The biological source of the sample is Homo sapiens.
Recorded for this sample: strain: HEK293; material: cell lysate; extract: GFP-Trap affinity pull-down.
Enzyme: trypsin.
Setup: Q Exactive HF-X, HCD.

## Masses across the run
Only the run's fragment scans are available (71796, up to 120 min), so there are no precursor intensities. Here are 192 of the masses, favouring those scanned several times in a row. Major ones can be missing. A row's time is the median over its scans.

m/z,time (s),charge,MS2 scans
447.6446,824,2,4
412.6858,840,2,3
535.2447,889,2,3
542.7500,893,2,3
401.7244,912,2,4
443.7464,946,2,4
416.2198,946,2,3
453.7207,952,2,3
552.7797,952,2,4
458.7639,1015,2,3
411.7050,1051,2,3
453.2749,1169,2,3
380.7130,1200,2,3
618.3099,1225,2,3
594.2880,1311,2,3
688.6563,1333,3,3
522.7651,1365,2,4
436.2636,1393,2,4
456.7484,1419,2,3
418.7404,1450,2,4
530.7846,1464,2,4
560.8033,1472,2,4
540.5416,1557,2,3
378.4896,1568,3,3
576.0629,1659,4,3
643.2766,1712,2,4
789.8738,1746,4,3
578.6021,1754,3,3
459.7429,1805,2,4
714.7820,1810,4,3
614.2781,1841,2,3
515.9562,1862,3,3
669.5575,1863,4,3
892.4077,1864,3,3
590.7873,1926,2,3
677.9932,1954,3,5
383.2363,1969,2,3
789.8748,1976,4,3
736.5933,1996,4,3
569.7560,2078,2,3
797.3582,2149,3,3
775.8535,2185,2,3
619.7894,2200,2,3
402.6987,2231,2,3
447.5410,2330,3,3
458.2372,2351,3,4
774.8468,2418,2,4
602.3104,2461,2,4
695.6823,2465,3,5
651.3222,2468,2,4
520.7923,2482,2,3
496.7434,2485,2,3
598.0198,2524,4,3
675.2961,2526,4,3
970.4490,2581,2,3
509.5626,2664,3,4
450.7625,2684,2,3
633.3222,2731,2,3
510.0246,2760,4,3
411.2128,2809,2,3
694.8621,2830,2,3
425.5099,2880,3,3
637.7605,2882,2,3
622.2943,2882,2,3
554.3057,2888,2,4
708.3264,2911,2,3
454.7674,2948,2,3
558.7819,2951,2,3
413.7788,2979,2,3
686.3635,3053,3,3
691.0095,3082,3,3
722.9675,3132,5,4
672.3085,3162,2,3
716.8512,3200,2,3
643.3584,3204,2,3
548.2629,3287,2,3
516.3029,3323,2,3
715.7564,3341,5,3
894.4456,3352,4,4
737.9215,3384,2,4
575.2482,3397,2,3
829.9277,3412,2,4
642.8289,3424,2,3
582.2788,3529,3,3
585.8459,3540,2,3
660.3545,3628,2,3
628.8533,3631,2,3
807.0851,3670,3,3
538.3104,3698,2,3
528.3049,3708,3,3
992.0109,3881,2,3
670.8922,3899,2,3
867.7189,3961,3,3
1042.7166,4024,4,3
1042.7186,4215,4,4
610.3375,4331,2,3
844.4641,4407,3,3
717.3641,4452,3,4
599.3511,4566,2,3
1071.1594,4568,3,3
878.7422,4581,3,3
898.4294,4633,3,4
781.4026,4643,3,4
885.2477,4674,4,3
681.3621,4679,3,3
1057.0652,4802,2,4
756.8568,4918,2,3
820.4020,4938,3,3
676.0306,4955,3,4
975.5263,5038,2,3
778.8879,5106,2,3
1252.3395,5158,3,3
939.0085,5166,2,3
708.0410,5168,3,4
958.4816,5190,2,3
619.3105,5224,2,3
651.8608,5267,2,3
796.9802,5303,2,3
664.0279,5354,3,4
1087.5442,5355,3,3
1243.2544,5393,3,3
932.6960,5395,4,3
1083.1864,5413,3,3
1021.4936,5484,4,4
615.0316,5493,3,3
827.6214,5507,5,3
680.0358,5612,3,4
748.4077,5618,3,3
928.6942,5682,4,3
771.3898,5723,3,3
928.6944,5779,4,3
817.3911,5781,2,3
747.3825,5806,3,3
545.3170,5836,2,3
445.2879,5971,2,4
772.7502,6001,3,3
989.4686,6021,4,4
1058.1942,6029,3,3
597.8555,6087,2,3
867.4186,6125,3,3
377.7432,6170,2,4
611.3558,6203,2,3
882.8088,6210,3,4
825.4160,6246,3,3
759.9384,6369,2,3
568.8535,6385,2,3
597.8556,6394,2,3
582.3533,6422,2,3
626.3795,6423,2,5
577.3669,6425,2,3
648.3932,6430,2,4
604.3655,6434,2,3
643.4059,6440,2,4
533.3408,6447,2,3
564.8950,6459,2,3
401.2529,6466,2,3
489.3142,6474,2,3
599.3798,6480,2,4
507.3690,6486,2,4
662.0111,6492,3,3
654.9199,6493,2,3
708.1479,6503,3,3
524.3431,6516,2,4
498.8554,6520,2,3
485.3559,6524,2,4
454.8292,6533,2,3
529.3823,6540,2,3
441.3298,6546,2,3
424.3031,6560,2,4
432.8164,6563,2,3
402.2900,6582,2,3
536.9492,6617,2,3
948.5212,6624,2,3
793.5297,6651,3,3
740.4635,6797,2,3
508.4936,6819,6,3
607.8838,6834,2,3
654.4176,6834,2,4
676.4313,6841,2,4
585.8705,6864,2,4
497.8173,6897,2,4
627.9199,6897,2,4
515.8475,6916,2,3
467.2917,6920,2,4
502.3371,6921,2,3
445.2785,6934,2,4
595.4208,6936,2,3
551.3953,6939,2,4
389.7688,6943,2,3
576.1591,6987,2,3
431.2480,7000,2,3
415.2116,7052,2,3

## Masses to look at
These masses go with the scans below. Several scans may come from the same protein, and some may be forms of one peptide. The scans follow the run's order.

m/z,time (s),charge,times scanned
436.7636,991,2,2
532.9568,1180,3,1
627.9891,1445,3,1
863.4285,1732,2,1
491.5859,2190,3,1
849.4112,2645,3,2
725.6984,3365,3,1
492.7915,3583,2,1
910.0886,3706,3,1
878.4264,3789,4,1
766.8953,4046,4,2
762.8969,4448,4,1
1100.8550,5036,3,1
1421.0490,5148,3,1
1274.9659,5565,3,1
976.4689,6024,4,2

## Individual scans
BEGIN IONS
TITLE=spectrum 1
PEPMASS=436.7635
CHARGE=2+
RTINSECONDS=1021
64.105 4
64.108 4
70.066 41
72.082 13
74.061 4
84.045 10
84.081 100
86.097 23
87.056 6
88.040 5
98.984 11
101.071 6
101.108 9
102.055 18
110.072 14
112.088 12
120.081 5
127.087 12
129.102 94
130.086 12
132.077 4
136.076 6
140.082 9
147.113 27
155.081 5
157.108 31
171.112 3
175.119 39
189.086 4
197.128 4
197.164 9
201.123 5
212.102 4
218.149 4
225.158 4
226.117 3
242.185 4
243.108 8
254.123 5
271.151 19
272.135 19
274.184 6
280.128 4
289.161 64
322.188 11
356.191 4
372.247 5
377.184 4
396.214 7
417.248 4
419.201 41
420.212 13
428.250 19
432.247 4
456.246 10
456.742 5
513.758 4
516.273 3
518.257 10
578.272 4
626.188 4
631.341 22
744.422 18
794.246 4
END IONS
Rank 1: KILGENAK
Assignment confidence: likely
Next best: none found
Annotated peaks: imm(E-H2O) 84.045, imm(K-NH3) 84.081, imm(L/I) 86.097, imm(N) 87.056, a1 101.108, imm(E) 102.055, y1-H2O 129.102, y1-NH3 130.086, y1 147.113, y2-NH3 201.123, y2 218.149, b2-NH3 225.158, b2 242.185, precursor-NH3^2+ 428.250, y5 518.257, y6 631.341, y7 744.422

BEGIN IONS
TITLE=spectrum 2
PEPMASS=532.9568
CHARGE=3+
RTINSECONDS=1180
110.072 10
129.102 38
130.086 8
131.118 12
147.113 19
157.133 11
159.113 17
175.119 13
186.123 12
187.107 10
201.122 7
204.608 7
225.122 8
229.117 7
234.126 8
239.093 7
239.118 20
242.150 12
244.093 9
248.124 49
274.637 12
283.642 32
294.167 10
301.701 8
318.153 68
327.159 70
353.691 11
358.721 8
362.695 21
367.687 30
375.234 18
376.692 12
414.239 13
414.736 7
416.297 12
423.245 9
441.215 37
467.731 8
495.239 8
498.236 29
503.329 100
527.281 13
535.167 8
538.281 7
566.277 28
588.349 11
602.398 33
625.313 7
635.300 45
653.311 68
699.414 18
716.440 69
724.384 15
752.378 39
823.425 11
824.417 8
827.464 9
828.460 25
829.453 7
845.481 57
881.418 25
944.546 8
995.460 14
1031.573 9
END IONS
Rank 1: RHNSASVENVSLRK
Assignment confidence: near certain
Next best: none found
Protein: Insulin receptor substrate 2 (IRS2, Q9Y4H2)
Annotated peaks: imm(H) 110.072, y1-H2O 129.102, y1-NH3 130.086, y1 147.113, int(SV-CO) 159.113, int(SV) 187.107, int(SL) 201.122, b3^2+ 204.608, int(VE) 229.117, b4-H2O^2+ 239.118, int(EN) 244.093, b4^2+ 248.124, b5-H2O^2+ 274.637, b5^2+ 283.642, b2 294.167, y5^2+ 301.701, b6-H2O^2+ 318.153, b6^2+ 327.159, y6^2+ 358.721, b7-H2O^2+ 367.687, b7^2+ 376.692, y7-H2O^2+ 414.239, y7-NH3^2+ 414.736, y3 416.297, y7^2+ 423.245, b8^2+ 441.215, b4 495.239, b9^2+ 498.236, y4 503.329, precursor-NH3^3+ 527.281, a5 538.281, b5 566.277, y5 602.398, a6 625.313, b6-H2O 635.300, b6 653.311, y6-NH3 699.414, y6 716.440, a7 724.384, b7 752.378, y7-H2O 827.464, y7-NH3 828.460, y7 845.481, b8 881.418, y8 944.546, b9 995.460, y9 1031.573

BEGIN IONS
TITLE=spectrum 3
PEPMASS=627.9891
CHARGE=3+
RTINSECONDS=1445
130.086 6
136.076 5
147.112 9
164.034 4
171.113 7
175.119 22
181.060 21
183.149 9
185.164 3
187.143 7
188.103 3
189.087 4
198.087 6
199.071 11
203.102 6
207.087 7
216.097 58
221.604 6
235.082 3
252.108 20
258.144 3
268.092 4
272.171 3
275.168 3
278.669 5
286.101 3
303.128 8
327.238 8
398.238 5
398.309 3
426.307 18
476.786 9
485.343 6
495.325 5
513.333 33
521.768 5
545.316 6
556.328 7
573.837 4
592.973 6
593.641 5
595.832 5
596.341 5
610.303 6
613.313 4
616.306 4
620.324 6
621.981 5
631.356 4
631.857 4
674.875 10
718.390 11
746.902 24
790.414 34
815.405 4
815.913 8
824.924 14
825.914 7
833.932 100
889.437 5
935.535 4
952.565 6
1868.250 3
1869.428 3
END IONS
Rank 1: SQSSGSSATHPISVPGARR
Assignment confidence: near certain
Next best: none found
Protein: Insulin receptor substrate 2 (IRS2, Q9Y4H2)
Annotated peaks: y1 175.119, a2 188.103, b2-H2O 198.087, b2-NH3 199.071, b2 216.097, y5^2+ 278.669, b3-NH3 286.101, b3 303.128, y9^2+ 476.786, y10^2+ 545.316, y5 556.328, precursor-H2O^3+ 621.981, y12^2+ 631.356, y12^2+ M+1 631.857, y13^2+ 674.875, y14^2+ 718.390, y15^2+ 746.902, y16^2+ 790.414, y17-H2O^2+ 824.924, y17^2+ 833.932, y9-NH3 935.535, y9 952.565

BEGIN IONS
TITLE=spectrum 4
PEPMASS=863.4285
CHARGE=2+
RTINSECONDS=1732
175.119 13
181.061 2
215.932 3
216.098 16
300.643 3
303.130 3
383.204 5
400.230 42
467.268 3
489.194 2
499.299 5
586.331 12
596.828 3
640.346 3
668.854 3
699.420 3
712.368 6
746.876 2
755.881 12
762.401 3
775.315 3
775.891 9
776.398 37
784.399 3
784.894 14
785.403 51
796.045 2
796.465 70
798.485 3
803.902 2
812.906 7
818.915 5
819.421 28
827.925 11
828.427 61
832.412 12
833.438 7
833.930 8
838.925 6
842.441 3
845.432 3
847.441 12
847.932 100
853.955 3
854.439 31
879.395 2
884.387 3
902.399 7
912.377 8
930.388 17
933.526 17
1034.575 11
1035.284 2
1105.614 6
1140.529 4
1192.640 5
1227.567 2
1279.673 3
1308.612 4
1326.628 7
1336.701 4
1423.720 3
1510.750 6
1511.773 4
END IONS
Relative to scan 3, this peptide measures about 156.10 Da lighter. The peaks in common include scan 3's b2, b3 and y1. Shifted by that mass, divided by the ion's charge: scan 3's y5 to 400.230 (y4 here), y9 to 796.465 (y8 here), y10^2+ to 467.268 (y9^2+ here), y13^2+ to 596.828 (y12^2+ here), y14^2+ to 640.346 (y13^2+ here).
Rank 1: SQSSGSSATHPISVPGAR
Assignment confidence: near certain
Next best: none found
Protein: Insulin receptor substrate 2 (IRS2, Q9Y4H2)
Annotated peaks: y1 175.119, b2 216.098, b3 303.130, y4-NH3 383.204, y4 400.230, y9^2+ 467.268, y5 499.299, y6 586.331, y12^2+ 596.828, y13^2+ 640.346, y14^2+ 668.854, y7 699.420, y15^2+ 712.368, y16-H2O^2+ 746.876, y16^2+ 755.881, b9-H2O 775.315, y8 796.465, a10 902.399, b10-H2O 912.377, b10 930.388, y9 933.526, y10 1034.575, y11 1105.614, b12 1140.529, y12 1192.640, b13 1227.567, y13 1279.673, b14-H2O 1308.612, b14 1326.628, y14 1336.701, y15 1423.720, y16 1510.750

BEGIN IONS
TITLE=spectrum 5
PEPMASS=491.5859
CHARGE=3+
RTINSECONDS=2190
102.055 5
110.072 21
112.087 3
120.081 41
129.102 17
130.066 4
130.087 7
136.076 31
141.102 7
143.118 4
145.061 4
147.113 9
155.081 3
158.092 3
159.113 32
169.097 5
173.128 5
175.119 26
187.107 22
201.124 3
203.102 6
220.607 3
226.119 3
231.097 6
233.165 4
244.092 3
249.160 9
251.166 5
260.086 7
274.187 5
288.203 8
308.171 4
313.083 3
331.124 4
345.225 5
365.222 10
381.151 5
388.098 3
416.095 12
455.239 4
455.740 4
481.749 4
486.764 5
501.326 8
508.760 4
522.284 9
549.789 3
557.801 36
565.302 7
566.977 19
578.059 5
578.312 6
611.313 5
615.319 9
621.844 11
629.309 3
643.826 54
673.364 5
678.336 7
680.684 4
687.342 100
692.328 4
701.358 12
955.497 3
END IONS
Rank 1: VSGDAAQDLDRGLR
Assignment confidence: near certain
Next best: none found
Protein: Insulin receptor substrate 2 (IRS2, Q9Y4H2)
Annotated peaks: imm(R-NH3) 112.087, int(SG) 145.061, y1-NH3 158.092, a2 159.113, b2-H2O 169.097, y1 175.119, b2 187.107, b3-H2O 226.119, int(QD) 244.092, y4^2+ 251.166, int(SGD) 260.086, y2 288.203, int(SGDA) 331.124, y3 345.225, y6^2+ 365.222, y8^2+ 486.764, y4 501.326, y9^2+ 522.284, y10^2+ 557.801, y11^2+ 615.319, y12^2+ 643.826, y13-H2O^2+ 678.336, y13^2+ 687.342, y8-NH3 955.497

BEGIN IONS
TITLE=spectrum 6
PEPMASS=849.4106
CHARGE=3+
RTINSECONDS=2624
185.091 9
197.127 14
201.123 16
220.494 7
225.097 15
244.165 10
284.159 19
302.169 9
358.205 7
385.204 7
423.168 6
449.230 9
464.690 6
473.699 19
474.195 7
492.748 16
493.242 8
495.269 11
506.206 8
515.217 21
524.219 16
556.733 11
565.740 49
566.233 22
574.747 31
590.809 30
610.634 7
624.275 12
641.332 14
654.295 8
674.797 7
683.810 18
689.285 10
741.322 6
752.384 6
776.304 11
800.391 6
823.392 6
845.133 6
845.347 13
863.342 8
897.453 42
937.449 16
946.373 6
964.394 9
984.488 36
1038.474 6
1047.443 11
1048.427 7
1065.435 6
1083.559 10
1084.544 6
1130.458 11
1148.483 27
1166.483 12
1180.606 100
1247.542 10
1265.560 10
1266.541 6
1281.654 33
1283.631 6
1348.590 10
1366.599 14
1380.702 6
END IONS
Rank 1: HSSETFSSTTTVTPVSPSFAHNPK
Assignment confidence: near certain
Next best: none found
Protein: Insulin receptor substrate 2 (IRS2, Q9Y4H2)
Annotated peaks: int(SP) 185.091, int(PV) 197.127, int(TV) 201.123, b2 225.097, y2 244.165, int(PVS) 284.159, int(TTV) 302.169, y3 358.205, int(TPVS) 385.204, b4-H2O 423.168, y8^2+ 449.230, b9-H2O^2+ 473.699, y9^2+ 492.748, y4 495.269, b5-H2O 524.219, b11-H2O^2+ 574.747, y11^2+ 590.809, b12-H2O^2+ 624.275, y12^2+ 641.332, int(PSFAHN) 654.295, b13-H2O^2+ 674.797, b13^2+ 683.810, b6 689.285, y7 800.391, b8-H2O 845.347, b8 863.342, y8 897.453, b9-H2O 946.373, b9 964.394, y9 984.488, b10-H2O 1047.443, b10 1065.435, y10 1083.559, b11-H2O 1148.483, b11 1166.483, y11 1180.606, b12-H2O 1247.542, b12 1265.560, y12 1281.654, b13-H2O 1348.590, b13 1366.599, y13 1380.702

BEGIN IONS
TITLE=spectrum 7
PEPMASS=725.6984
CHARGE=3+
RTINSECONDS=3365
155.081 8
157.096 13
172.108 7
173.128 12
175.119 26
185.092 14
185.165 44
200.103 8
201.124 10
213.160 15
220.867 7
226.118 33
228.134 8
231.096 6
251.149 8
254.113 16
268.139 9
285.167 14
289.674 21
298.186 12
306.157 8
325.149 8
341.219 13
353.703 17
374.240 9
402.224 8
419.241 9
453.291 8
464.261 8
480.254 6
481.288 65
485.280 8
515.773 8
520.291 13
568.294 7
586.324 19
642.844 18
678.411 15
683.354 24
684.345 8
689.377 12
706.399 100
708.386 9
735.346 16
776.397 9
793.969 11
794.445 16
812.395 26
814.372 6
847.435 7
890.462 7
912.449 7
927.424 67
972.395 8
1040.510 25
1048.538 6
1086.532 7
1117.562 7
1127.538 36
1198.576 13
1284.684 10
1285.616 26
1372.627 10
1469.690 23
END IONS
Rank 1: QRPVPQPSSASLDEYTLMR
Assignment confidence: near certain
Next best: none found
Protein: Insulin receptor substrate 2 (IRS2, Q9Y4H2)
Annotated peaks: int(PS-CO) 157.096, int(SL-CO) 173.128, y1 175.119, int(PS) 185.092, int(SL) 201.124, int(PQ) 226.118, b2-NH3 268.139, b2 285.167, b5^2+ 289.674, y2 306.157, b6^2+ 353.703, b7^2+ 402.224, y3 419.241, a4 453.291, b4-NH3 464.261, b9-H2O^2+ 480.254, b4 481.288, b10-H2O^2+ 515.773, y4 520.291, b11^2+ 568.294, y5 683.354, b6-NH3 689.377, b6 706.399, y13^2+ 735.346, y6 812.395, y7 927.424, y8 1040.510, b11-H2O 1117.562, y9 1127.538, y10 1198.576, y11 1285.616, y12 1372.627, y13 1469.690

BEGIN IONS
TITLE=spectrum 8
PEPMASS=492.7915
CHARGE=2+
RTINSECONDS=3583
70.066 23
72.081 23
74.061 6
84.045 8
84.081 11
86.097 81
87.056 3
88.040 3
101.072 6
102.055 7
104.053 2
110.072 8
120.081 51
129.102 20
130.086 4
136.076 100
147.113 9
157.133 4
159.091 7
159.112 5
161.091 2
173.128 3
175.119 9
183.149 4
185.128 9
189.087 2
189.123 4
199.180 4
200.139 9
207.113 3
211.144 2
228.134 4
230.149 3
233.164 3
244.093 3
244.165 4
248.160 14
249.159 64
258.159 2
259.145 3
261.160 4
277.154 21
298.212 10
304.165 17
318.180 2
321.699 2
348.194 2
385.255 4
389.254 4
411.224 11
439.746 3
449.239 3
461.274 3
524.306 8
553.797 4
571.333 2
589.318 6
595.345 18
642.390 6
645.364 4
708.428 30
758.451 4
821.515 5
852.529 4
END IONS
Rank 1: YLIALYTK
Assignment confidence: near certain
Next best: none found
Protein: Insulin receptor substrate 2 (IRS2, Q9Y4H2)
Annotated peaks: imm(T) 74.061, imm(K-NH3) 84.081, imm(L/I) 86.097, y1-H2O 129.102, y1-NH3 130.086, imm(Y) 136.076, y1 147.113, int(IA-CO) 157.133, int(IA) 185.128, y2-H2O 230.149, y2 248.160, a2 249.159, b2-H2O 259.145, b2 277.154, int(LIA) 298.212, int(ALY) 348.194, y3 411.224, int(ALYT) 449.239, b4 461.274, y4 524.306, y5 595.345, y6 708.428, y7 821.515

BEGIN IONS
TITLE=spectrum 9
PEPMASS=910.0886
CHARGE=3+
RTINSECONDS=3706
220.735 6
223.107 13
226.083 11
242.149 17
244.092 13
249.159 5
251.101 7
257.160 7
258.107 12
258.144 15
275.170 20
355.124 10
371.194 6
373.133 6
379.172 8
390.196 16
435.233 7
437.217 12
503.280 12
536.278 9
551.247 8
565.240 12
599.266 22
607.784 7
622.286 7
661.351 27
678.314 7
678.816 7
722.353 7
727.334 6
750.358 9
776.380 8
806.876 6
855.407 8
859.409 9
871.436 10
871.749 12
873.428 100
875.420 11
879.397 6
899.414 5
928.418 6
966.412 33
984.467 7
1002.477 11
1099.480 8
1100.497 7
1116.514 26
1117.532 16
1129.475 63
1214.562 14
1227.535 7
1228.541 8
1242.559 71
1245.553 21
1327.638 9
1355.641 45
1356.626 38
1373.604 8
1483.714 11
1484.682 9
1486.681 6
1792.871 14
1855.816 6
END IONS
Rank 1: SYIDRDSEYLLQENEPDGTLDQK
Assignment confidence: near certain
Next best: none found
Protein: ATP-dependent DNA/RNA helicase DHX36 (DHX36, Q9H2U1)
Annotated peaks: a2 223.107, int(EN-H2O) 226.083, int(LQ) 242.149, int(EN) 244.092, b2 251.101, y2-H2O 257.160, int(QE) 258.107, y2-NH3 258.144, y2 275.170, int(ENE-H2O) 355.124, int(ENE) 373.133, y3 390.196, y8^2+ 437.217, y4 503.280, b9^2+ 565.240, int(PDGTLD) 599.266, y6 661.351, y7 776.380, b13^2+ 806.876, y8-H2O 855.407, y8 873.428, b15^2+ 928.418, b8 966.412, y9-H2O 984.467, y9 1002.477, y10-NH3 1099.480, y10 1116.514, b9 1129.475, a10 1214.562, b21^2+ 1227.535, y11-NH3 1228.541, b10 1242.559, y11 1245.553, b11 1355.641, y12 1373.604, b12 1483.714, y13 1486.681, b15 1855.816

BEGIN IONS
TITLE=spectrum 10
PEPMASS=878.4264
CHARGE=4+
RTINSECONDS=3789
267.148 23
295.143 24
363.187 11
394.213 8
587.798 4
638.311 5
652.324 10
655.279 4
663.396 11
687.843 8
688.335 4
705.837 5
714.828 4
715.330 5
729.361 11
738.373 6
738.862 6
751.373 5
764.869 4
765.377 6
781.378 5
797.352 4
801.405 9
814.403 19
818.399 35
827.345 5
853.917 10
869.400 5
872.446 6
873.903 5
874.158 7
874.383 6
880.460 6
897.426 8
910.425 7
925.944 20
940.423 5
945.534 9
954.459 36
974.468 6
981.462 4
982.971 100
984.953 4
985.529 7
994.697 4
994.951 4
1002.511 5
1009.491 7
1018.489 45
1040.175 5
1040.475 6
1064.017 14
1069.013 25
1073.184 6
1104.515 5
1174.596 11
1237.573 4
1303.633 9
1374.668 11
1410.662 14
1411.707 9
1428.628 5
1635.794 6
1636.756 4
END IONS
Rank 1: FFVLRGPGAGGDEATAGGGSAPQPPRLEYYESEK
Assignment confidence: very likely
Next best: none found
Protein: Insulin receptor substrate 2 (IRS2, Q9Y4H2)
Annotated peaks: a2 267.148, b2 295.143, y3 363.187, b3 394.213, b12^2+ 587.798, b13^2+ 652.324, b5 663.396, b14^2+ 687.843, y11^2+ 705.837, b15-H2O^2+ 729.361, b15^2+ 738.373, b16-H2O^2+ 764.869, b16-NH3^2+ 765.377, y13^2+ 818.399, y14^2+ 853.917, precursor-NH3^4+ 874.158, y15^2+ 897.426, y16^2+ 925.944, b9 945.534, y17^2+ 954.459, y18-NH3^2+ 974.468, y18^2+ 982.971, b10-NH3 985.529, y19-H2O^2+ 1009.491, y19^2+ 1018.489, y20^2+ 1069.013, y21^2+ 1104.515, b12 1174.596, b13 1303.633, b14 1374.668, y11 1410.662, y13 1635.794

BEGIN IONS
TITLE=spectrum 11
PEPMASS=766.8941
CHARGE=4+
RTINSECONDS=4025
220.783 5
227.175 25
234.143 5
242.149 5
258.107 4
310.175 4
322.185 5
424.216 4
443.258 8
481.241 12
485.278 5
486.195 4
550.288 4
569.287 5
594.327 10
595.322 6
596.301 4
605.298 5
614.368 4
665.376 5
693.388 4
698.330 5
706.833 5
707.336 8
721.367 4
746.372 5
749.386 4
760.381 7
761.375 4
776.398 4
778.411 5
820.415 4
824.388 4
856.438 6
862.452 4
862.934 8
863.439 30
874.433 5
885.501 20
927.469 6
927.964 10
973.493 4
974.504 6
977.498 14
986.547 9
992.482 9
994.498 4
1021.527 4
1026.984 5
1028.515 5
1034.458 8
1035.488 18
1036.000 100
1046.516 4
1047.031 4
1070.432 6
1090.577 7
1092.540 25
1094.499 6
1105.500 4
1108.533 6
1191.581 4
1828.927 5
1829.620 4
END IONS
Rank 1: RLSLM(+15.99)EQVSGVEAFLQASQPPDPHRGAK
Assignment confidence: very likely
Next best: none found
Protein: Insulin receptor substrate 2 (IRS2, Q9Y4H2)
Annotated peaks: y15^3+ 550.288, y6 665.376, b6 746.372, b7-H2O 856.438, b7 874.433, b27^3+ 973.493, y9 974.504, y19-NH3^2+ 994.498, y20^2+ 1046.516, b22-H2O^2+ 1191.581

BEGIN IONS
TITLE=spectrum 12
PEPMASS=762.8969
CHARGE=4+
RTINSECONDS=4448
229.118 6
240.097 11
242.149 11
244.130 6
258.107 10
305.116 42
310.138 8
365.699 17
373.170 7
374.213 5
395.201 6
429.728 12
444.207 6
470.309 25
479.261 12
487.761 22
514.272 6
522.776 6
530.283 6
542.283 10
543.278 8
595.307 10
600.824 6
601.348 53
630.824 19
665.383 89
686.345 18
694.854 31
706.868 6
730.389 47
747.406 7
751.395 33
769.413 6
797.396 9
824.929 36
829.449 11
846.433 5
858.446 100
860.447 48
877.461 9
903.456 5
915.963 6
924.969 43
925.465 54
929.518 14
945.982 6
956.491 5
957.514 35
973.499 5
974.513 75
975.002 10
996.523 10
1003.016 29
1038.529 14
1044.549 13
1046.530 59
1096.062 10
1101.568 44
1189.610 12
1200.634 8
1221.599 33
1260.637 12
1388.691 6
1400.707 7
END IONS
Relative to scan 11, this peptide measures about 15.99 Da lighter. Shared peaks include that scan's y6, y9 and y20^2+. Shifted by that mass: that scan's b6 to 730.389, b7 to 858.446.
Rank 1: RLSLMEQVSGVEAFLQASQPPDPHRGAK
Assignment confidence: near certain
Next best: none found
Protein: Insulin receptor substrate 2 (IRS2, Q9Y4H2)
Annotated peaks: int(VE) 229.118, int(EQ-H2O) 240.097, int(LQ) 242.149, int(VSG) 244.130, int(EQ) 258.107, int(PPD) 310.138, b6^2+ 365.699, int(SGVE) 373.170, b7^2+ 429.728, int(EQVS) 444.207, b4 470.309, b8^2+ 479.261, y9^2+ 487.761, b9^2+ 522.776, b10-H2O^2+ 542.283, y10-NH3^2+ 543.278, y11^2+ 595.307, b11^2+ 600.824, b5 601.348, y12^2+ 630.824, y6 665.383, y13-NH3^2+ 686.345, y13^2+ 694.854, b6 730.389, y14^2+ 751.395, y15^2+ 824.929, b7 858.446, y16^2+ 860.447, y8 877.461, y17-H2O^2+ 915.963, y17^2+ 924.969, b25^3+ 925.465, a8 929.518, b8 957.514, y9 974.513, y19^2+ 1003.016, b9 1044.549, y20^2+ 1046.530, y21^2+ 1096.062, b10 1101.568, y11 1189.610, b11 1200.634, y12 1260.637, y13 1388.691, b13 1400.707

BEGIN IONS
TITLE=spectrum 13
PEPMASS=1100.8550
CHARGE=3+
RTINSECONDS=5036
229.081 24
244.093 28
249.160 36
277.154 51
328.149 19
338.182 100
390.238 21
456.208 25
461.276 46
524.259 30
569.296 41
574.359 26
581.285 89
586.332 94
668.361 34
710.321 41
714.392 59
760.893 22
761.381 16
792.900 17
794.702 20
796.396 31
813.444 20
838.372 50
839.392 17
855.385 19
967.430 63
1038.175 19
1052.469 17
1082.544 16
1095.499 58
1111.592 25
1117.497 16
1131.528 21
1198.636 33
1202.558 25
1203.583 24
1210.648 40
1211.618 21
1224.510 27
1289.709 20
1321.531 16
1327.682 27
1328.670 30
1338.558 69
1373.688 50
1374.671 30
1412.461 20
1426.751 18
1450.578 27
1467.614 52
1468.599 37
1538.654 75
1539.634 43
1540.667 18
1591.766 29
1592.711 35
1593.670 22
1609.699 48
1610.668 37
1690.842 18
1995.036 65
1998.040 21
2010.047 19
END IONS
Rank 1: YLIALYTKDEYFAVAAENEQEQEGWYR isolated at M+1
Assignment confidence: near certain
Next best: none found
Protein: Insulin receptor substrate 2 (IRS2, Q9Y4H2)
Annotated peaks: int(EN) 244.093, a2 249.160, b2 277.154, y2 338.182, b3 390.238, b4 461.276, y3 524.259, b5 574.359, y4 581.285, y5 710.321, b12^2+ 760.893, b13^2+ 796.396, y6 838.372, y7 967.430, y8 1095.499, b10 1210.648, y9 1224.510, y10-NH3 1321.531, y10 1338.558, b11 1373.688, y11-NH3 1450.578, y11 1467.614, y12 1538.654, y13 1609.699, b14 1690.842

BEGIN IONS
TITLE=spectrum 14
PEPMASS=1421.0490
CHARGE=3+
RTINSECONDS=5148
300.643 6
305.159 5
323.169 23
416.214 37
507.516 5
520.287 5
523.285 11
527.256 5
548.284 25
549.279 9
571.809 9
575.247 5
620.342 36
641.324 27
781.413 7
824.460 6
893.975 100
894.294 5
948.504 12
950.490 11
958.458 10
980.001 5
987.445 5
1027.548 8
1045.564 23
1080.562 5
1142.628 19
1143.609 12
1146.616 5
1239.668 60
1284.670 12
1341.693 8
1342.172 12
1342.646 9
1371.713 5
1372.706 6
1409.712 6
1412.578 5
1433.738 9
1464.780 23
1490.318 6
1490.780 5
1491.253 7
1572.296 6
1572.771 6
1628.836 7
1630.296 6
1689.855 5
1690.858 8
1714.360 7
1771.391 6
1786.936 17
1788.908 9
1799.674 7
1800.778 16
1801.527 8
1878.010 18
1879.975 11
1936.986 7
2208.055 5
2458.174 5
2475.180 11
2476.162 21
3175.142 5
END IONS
Rank 1: ETSAGFQNGLNYIAIDVREEPGLPPQPQPPPPPLPQPGDK
Assignment confidence: very likely
Next best: none found
Protein: Insulin receptor substrate 2 (IRS2, Q9Y4H2)
Annotated peaks: int(PPQ) 323.169, y4 416.214, y10^2+ 523.285, y5-NH3 527.256, int(PPQPQ) 548.284, y11^2+ 571.809, b6-H2O 575.247, y12^2+ 620.342, y6 641.324, y17^2+ 893.975, y9 948.504, b10-H2O 987.445, y20^2+ 1027.548, y10 1045.564, y11 1142.628, y12 1239.668, y25^2+ 1341.693, y27^2+ 1433.738, y14 1464.780, y28^2+ 1490.318, y30^2+ 1628.836, y17 1786.936, y36^2+ 1936.986, b20 2208.055, b23-NH3 2458.174, b23 2475.180

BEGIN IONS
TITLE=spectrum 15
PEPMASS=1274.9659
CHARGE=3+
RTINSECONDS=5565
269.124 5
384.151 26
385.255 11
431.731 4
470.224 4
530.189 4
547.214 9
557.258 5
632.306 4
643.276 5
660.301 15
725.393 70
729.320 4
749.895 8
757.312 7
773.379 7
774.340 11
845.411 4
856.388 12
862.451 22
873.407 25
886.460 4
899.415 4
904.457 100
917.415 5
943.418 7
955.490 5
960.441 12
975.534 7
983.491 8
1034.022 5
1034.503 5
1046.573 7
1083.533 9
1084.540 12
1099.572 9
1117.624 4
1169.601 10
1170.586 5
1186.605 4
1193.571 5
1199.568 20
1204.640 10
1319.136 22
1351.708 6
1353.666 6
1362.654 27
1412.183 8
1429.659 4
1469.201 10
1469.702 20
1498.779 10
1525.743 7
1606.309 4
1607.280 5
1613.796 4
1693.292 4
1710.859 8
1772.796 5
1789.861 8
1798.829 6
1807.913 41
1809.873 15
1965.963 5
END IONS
Rank 1: LLPNGDYLNVSPSDAVTTGTPPDFFSAALHPGGEPLR
Assignment confidence: near certain
Next best: none found
Protein: Insulin receptor substrate 2 (IRS2, Q9Y4H2)
Annotated peaks: int(PNG) 269.124, int(PNGD) 384.151, y3 385.255, y8^2+ 431.731, int(PSDAV) 470.224, int(PNGDY) 547.214, int(PNGDYL) 660.301, y7 725.393, y14^2+ 749.895, b7 773.379, y8-NH3 845.411, y8 862.451, b8 886.460, y17^2+ 904.457, y9 975.534, y19^2+ 983.491, y20^2+ 1034.022, y10 1046.573, y21^2+ 1084.540, b10 1099.572, y11 1117.624, y23^2+ 1169.601, b11 1186.605, y12 1204.640, y26^2+ 1319.136, y13 1351.708, b13-NH3 1353.666, y27^2+ 1362.654, y28^2+ 1412.183, y29^2+ 1469.201, y29^2+ M+1 1469.702, y14 1498.779, y30^2+ 1525.743, y31^2+ 1607.280, y15 1613.796, y33^2+ 1693.292, y16 1710.859, y35-H2O^2+ 1789.861, y17 1807.913, y19 1965.963

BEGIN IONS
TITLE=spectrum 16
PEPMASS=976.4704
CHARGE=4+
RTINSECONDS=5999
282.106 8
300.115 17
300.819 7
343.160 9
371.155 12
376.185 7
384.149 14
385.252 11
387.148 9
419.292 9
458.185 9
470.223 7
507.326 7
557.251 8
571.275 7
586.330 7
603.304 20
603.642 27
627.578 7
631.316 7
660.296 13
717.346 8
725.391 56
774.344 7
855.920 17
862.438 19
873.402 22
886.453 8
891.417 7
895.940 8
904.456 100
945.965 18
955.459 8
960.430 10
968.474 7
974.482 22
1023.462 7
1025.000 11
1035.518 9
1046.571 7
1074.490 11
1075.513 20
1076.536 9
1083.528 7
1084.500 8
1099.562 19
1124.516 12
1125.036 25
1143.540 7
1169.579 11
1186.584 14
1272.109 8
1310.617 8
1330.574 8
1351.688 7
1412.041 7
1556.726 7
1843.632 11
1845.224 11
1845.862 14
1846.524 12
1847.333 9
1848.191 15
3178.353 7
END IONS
Relative to scan 15, this peptide measures about 79.98 Da heavier. Shared peaks include that scan's b10, b11, y3, y7, y8, y10, y13 and y17^2+. Moved by the same mass, divided by the ion's charge: scan 15's y19^2+ to 1023.462, y21^2+ to 1124.516.
Rank 1: LLPNGDYLNVSPSDAVTTGT(+79.97)PPDFFSAALHPGGEPLR
Assignment confidence: very likely
Next best: none found
Protein: Insulin receptor substrate 2 (IRS2, Q9Y4H2)
Annotated peaks: int(PSD-H2O) 282.106, int(PSD) 300.115, int(PSDA) 371.155, int(PNGD) 384.149, y3 385.252, int(SPSD) 387.148, int(PSDAV) 470.223, y17^3+ 603.304, y17^3+ M+1 603.642, int(PNGDYL) 660.296, y7 725.391, y16^2+ 855.920, y8 862.438, b8 886.453, y17-NH3^2+ 895.940, y17^2+ 904.456, y18-H3PO4^2+ 945.965, y28^3+ 968.474, y19-H3PO4^2+ 974.482, y19^2+ 1023.462, y20-H3PO4^2+ 1025.000, y10 1046.571, y21-H3PO4^2+ 1075.513, b10 1099.562, y21^2+ 1124.516, b11-NH3 1169.579, b11 1186.584, y25^2+ 1310.617, y13 1351.688, y30-H2O^2+ 1556.726

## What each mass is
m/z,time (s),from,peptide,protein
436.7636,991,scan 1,KILGENAK (uncertain),-
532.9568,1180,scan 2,RHNSASVENVSLRK,IRS2
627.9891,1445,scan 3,SQSSGSSATHPISVPGARR,IRS2
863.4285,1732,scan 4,SQSSGSSATHPISVPGAR,IRS2
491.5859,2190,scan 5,VSGDAAQDLDRGLR,IRS2
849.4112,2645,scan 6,HSSETFSSTTTVTPVSPSFAHNPK,IRS2
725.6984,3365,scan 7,QRPVPQPSSASLDEYTLMR,IRS2
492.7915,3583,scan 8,YLIALYTK,IRS2
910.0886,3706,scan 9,SYIDRDSEYLLQENEPDGTLDQK,DHX36
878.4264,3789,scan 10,FFVLRGPGAGGDEATAGGGSAPQPPRLEYYESEK,IRS2
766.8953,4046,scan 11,RLSLM(+15.99)EQVSGVEAFLQASQPPDPHRGAK,IRS2
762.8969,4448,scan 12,RLSLMEQVSGVEAFLQASQPPDPHRGAK,IRS2
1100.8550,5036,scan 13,YLIALYTKDEYFAVAAENEQEQEGWYR isolated at M+1,IRS2
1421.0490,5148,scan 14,ETSAGFQNGLNYIAIDVREEPGLPPQPQPPPPPLPQPGDK,IRS2
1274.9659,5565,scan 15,LLPNGDYLNVSPSDAVTTGTPPDFFSAALHPGGEPLR,IRS2
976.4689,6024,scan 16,LLPNGDYLNVSPSDAVTTGT(+79.97)PPDFFSAALHPGGEPLR,IRS2

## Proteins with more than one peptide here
- Scans 2, 3, 4, 5, 6, 7, 8, 10, 11, 12, 13, 14, 15 and 16: 12 peptides of Insulin receptor substrate 2 (IRS2, Q9Y4H2). These scans cover residues 47-80, 111-137, 306-324, 559-572, 584-602, 760-796, 1107-1134, 1147-1184 and 1242-1281 of its 1338 residues.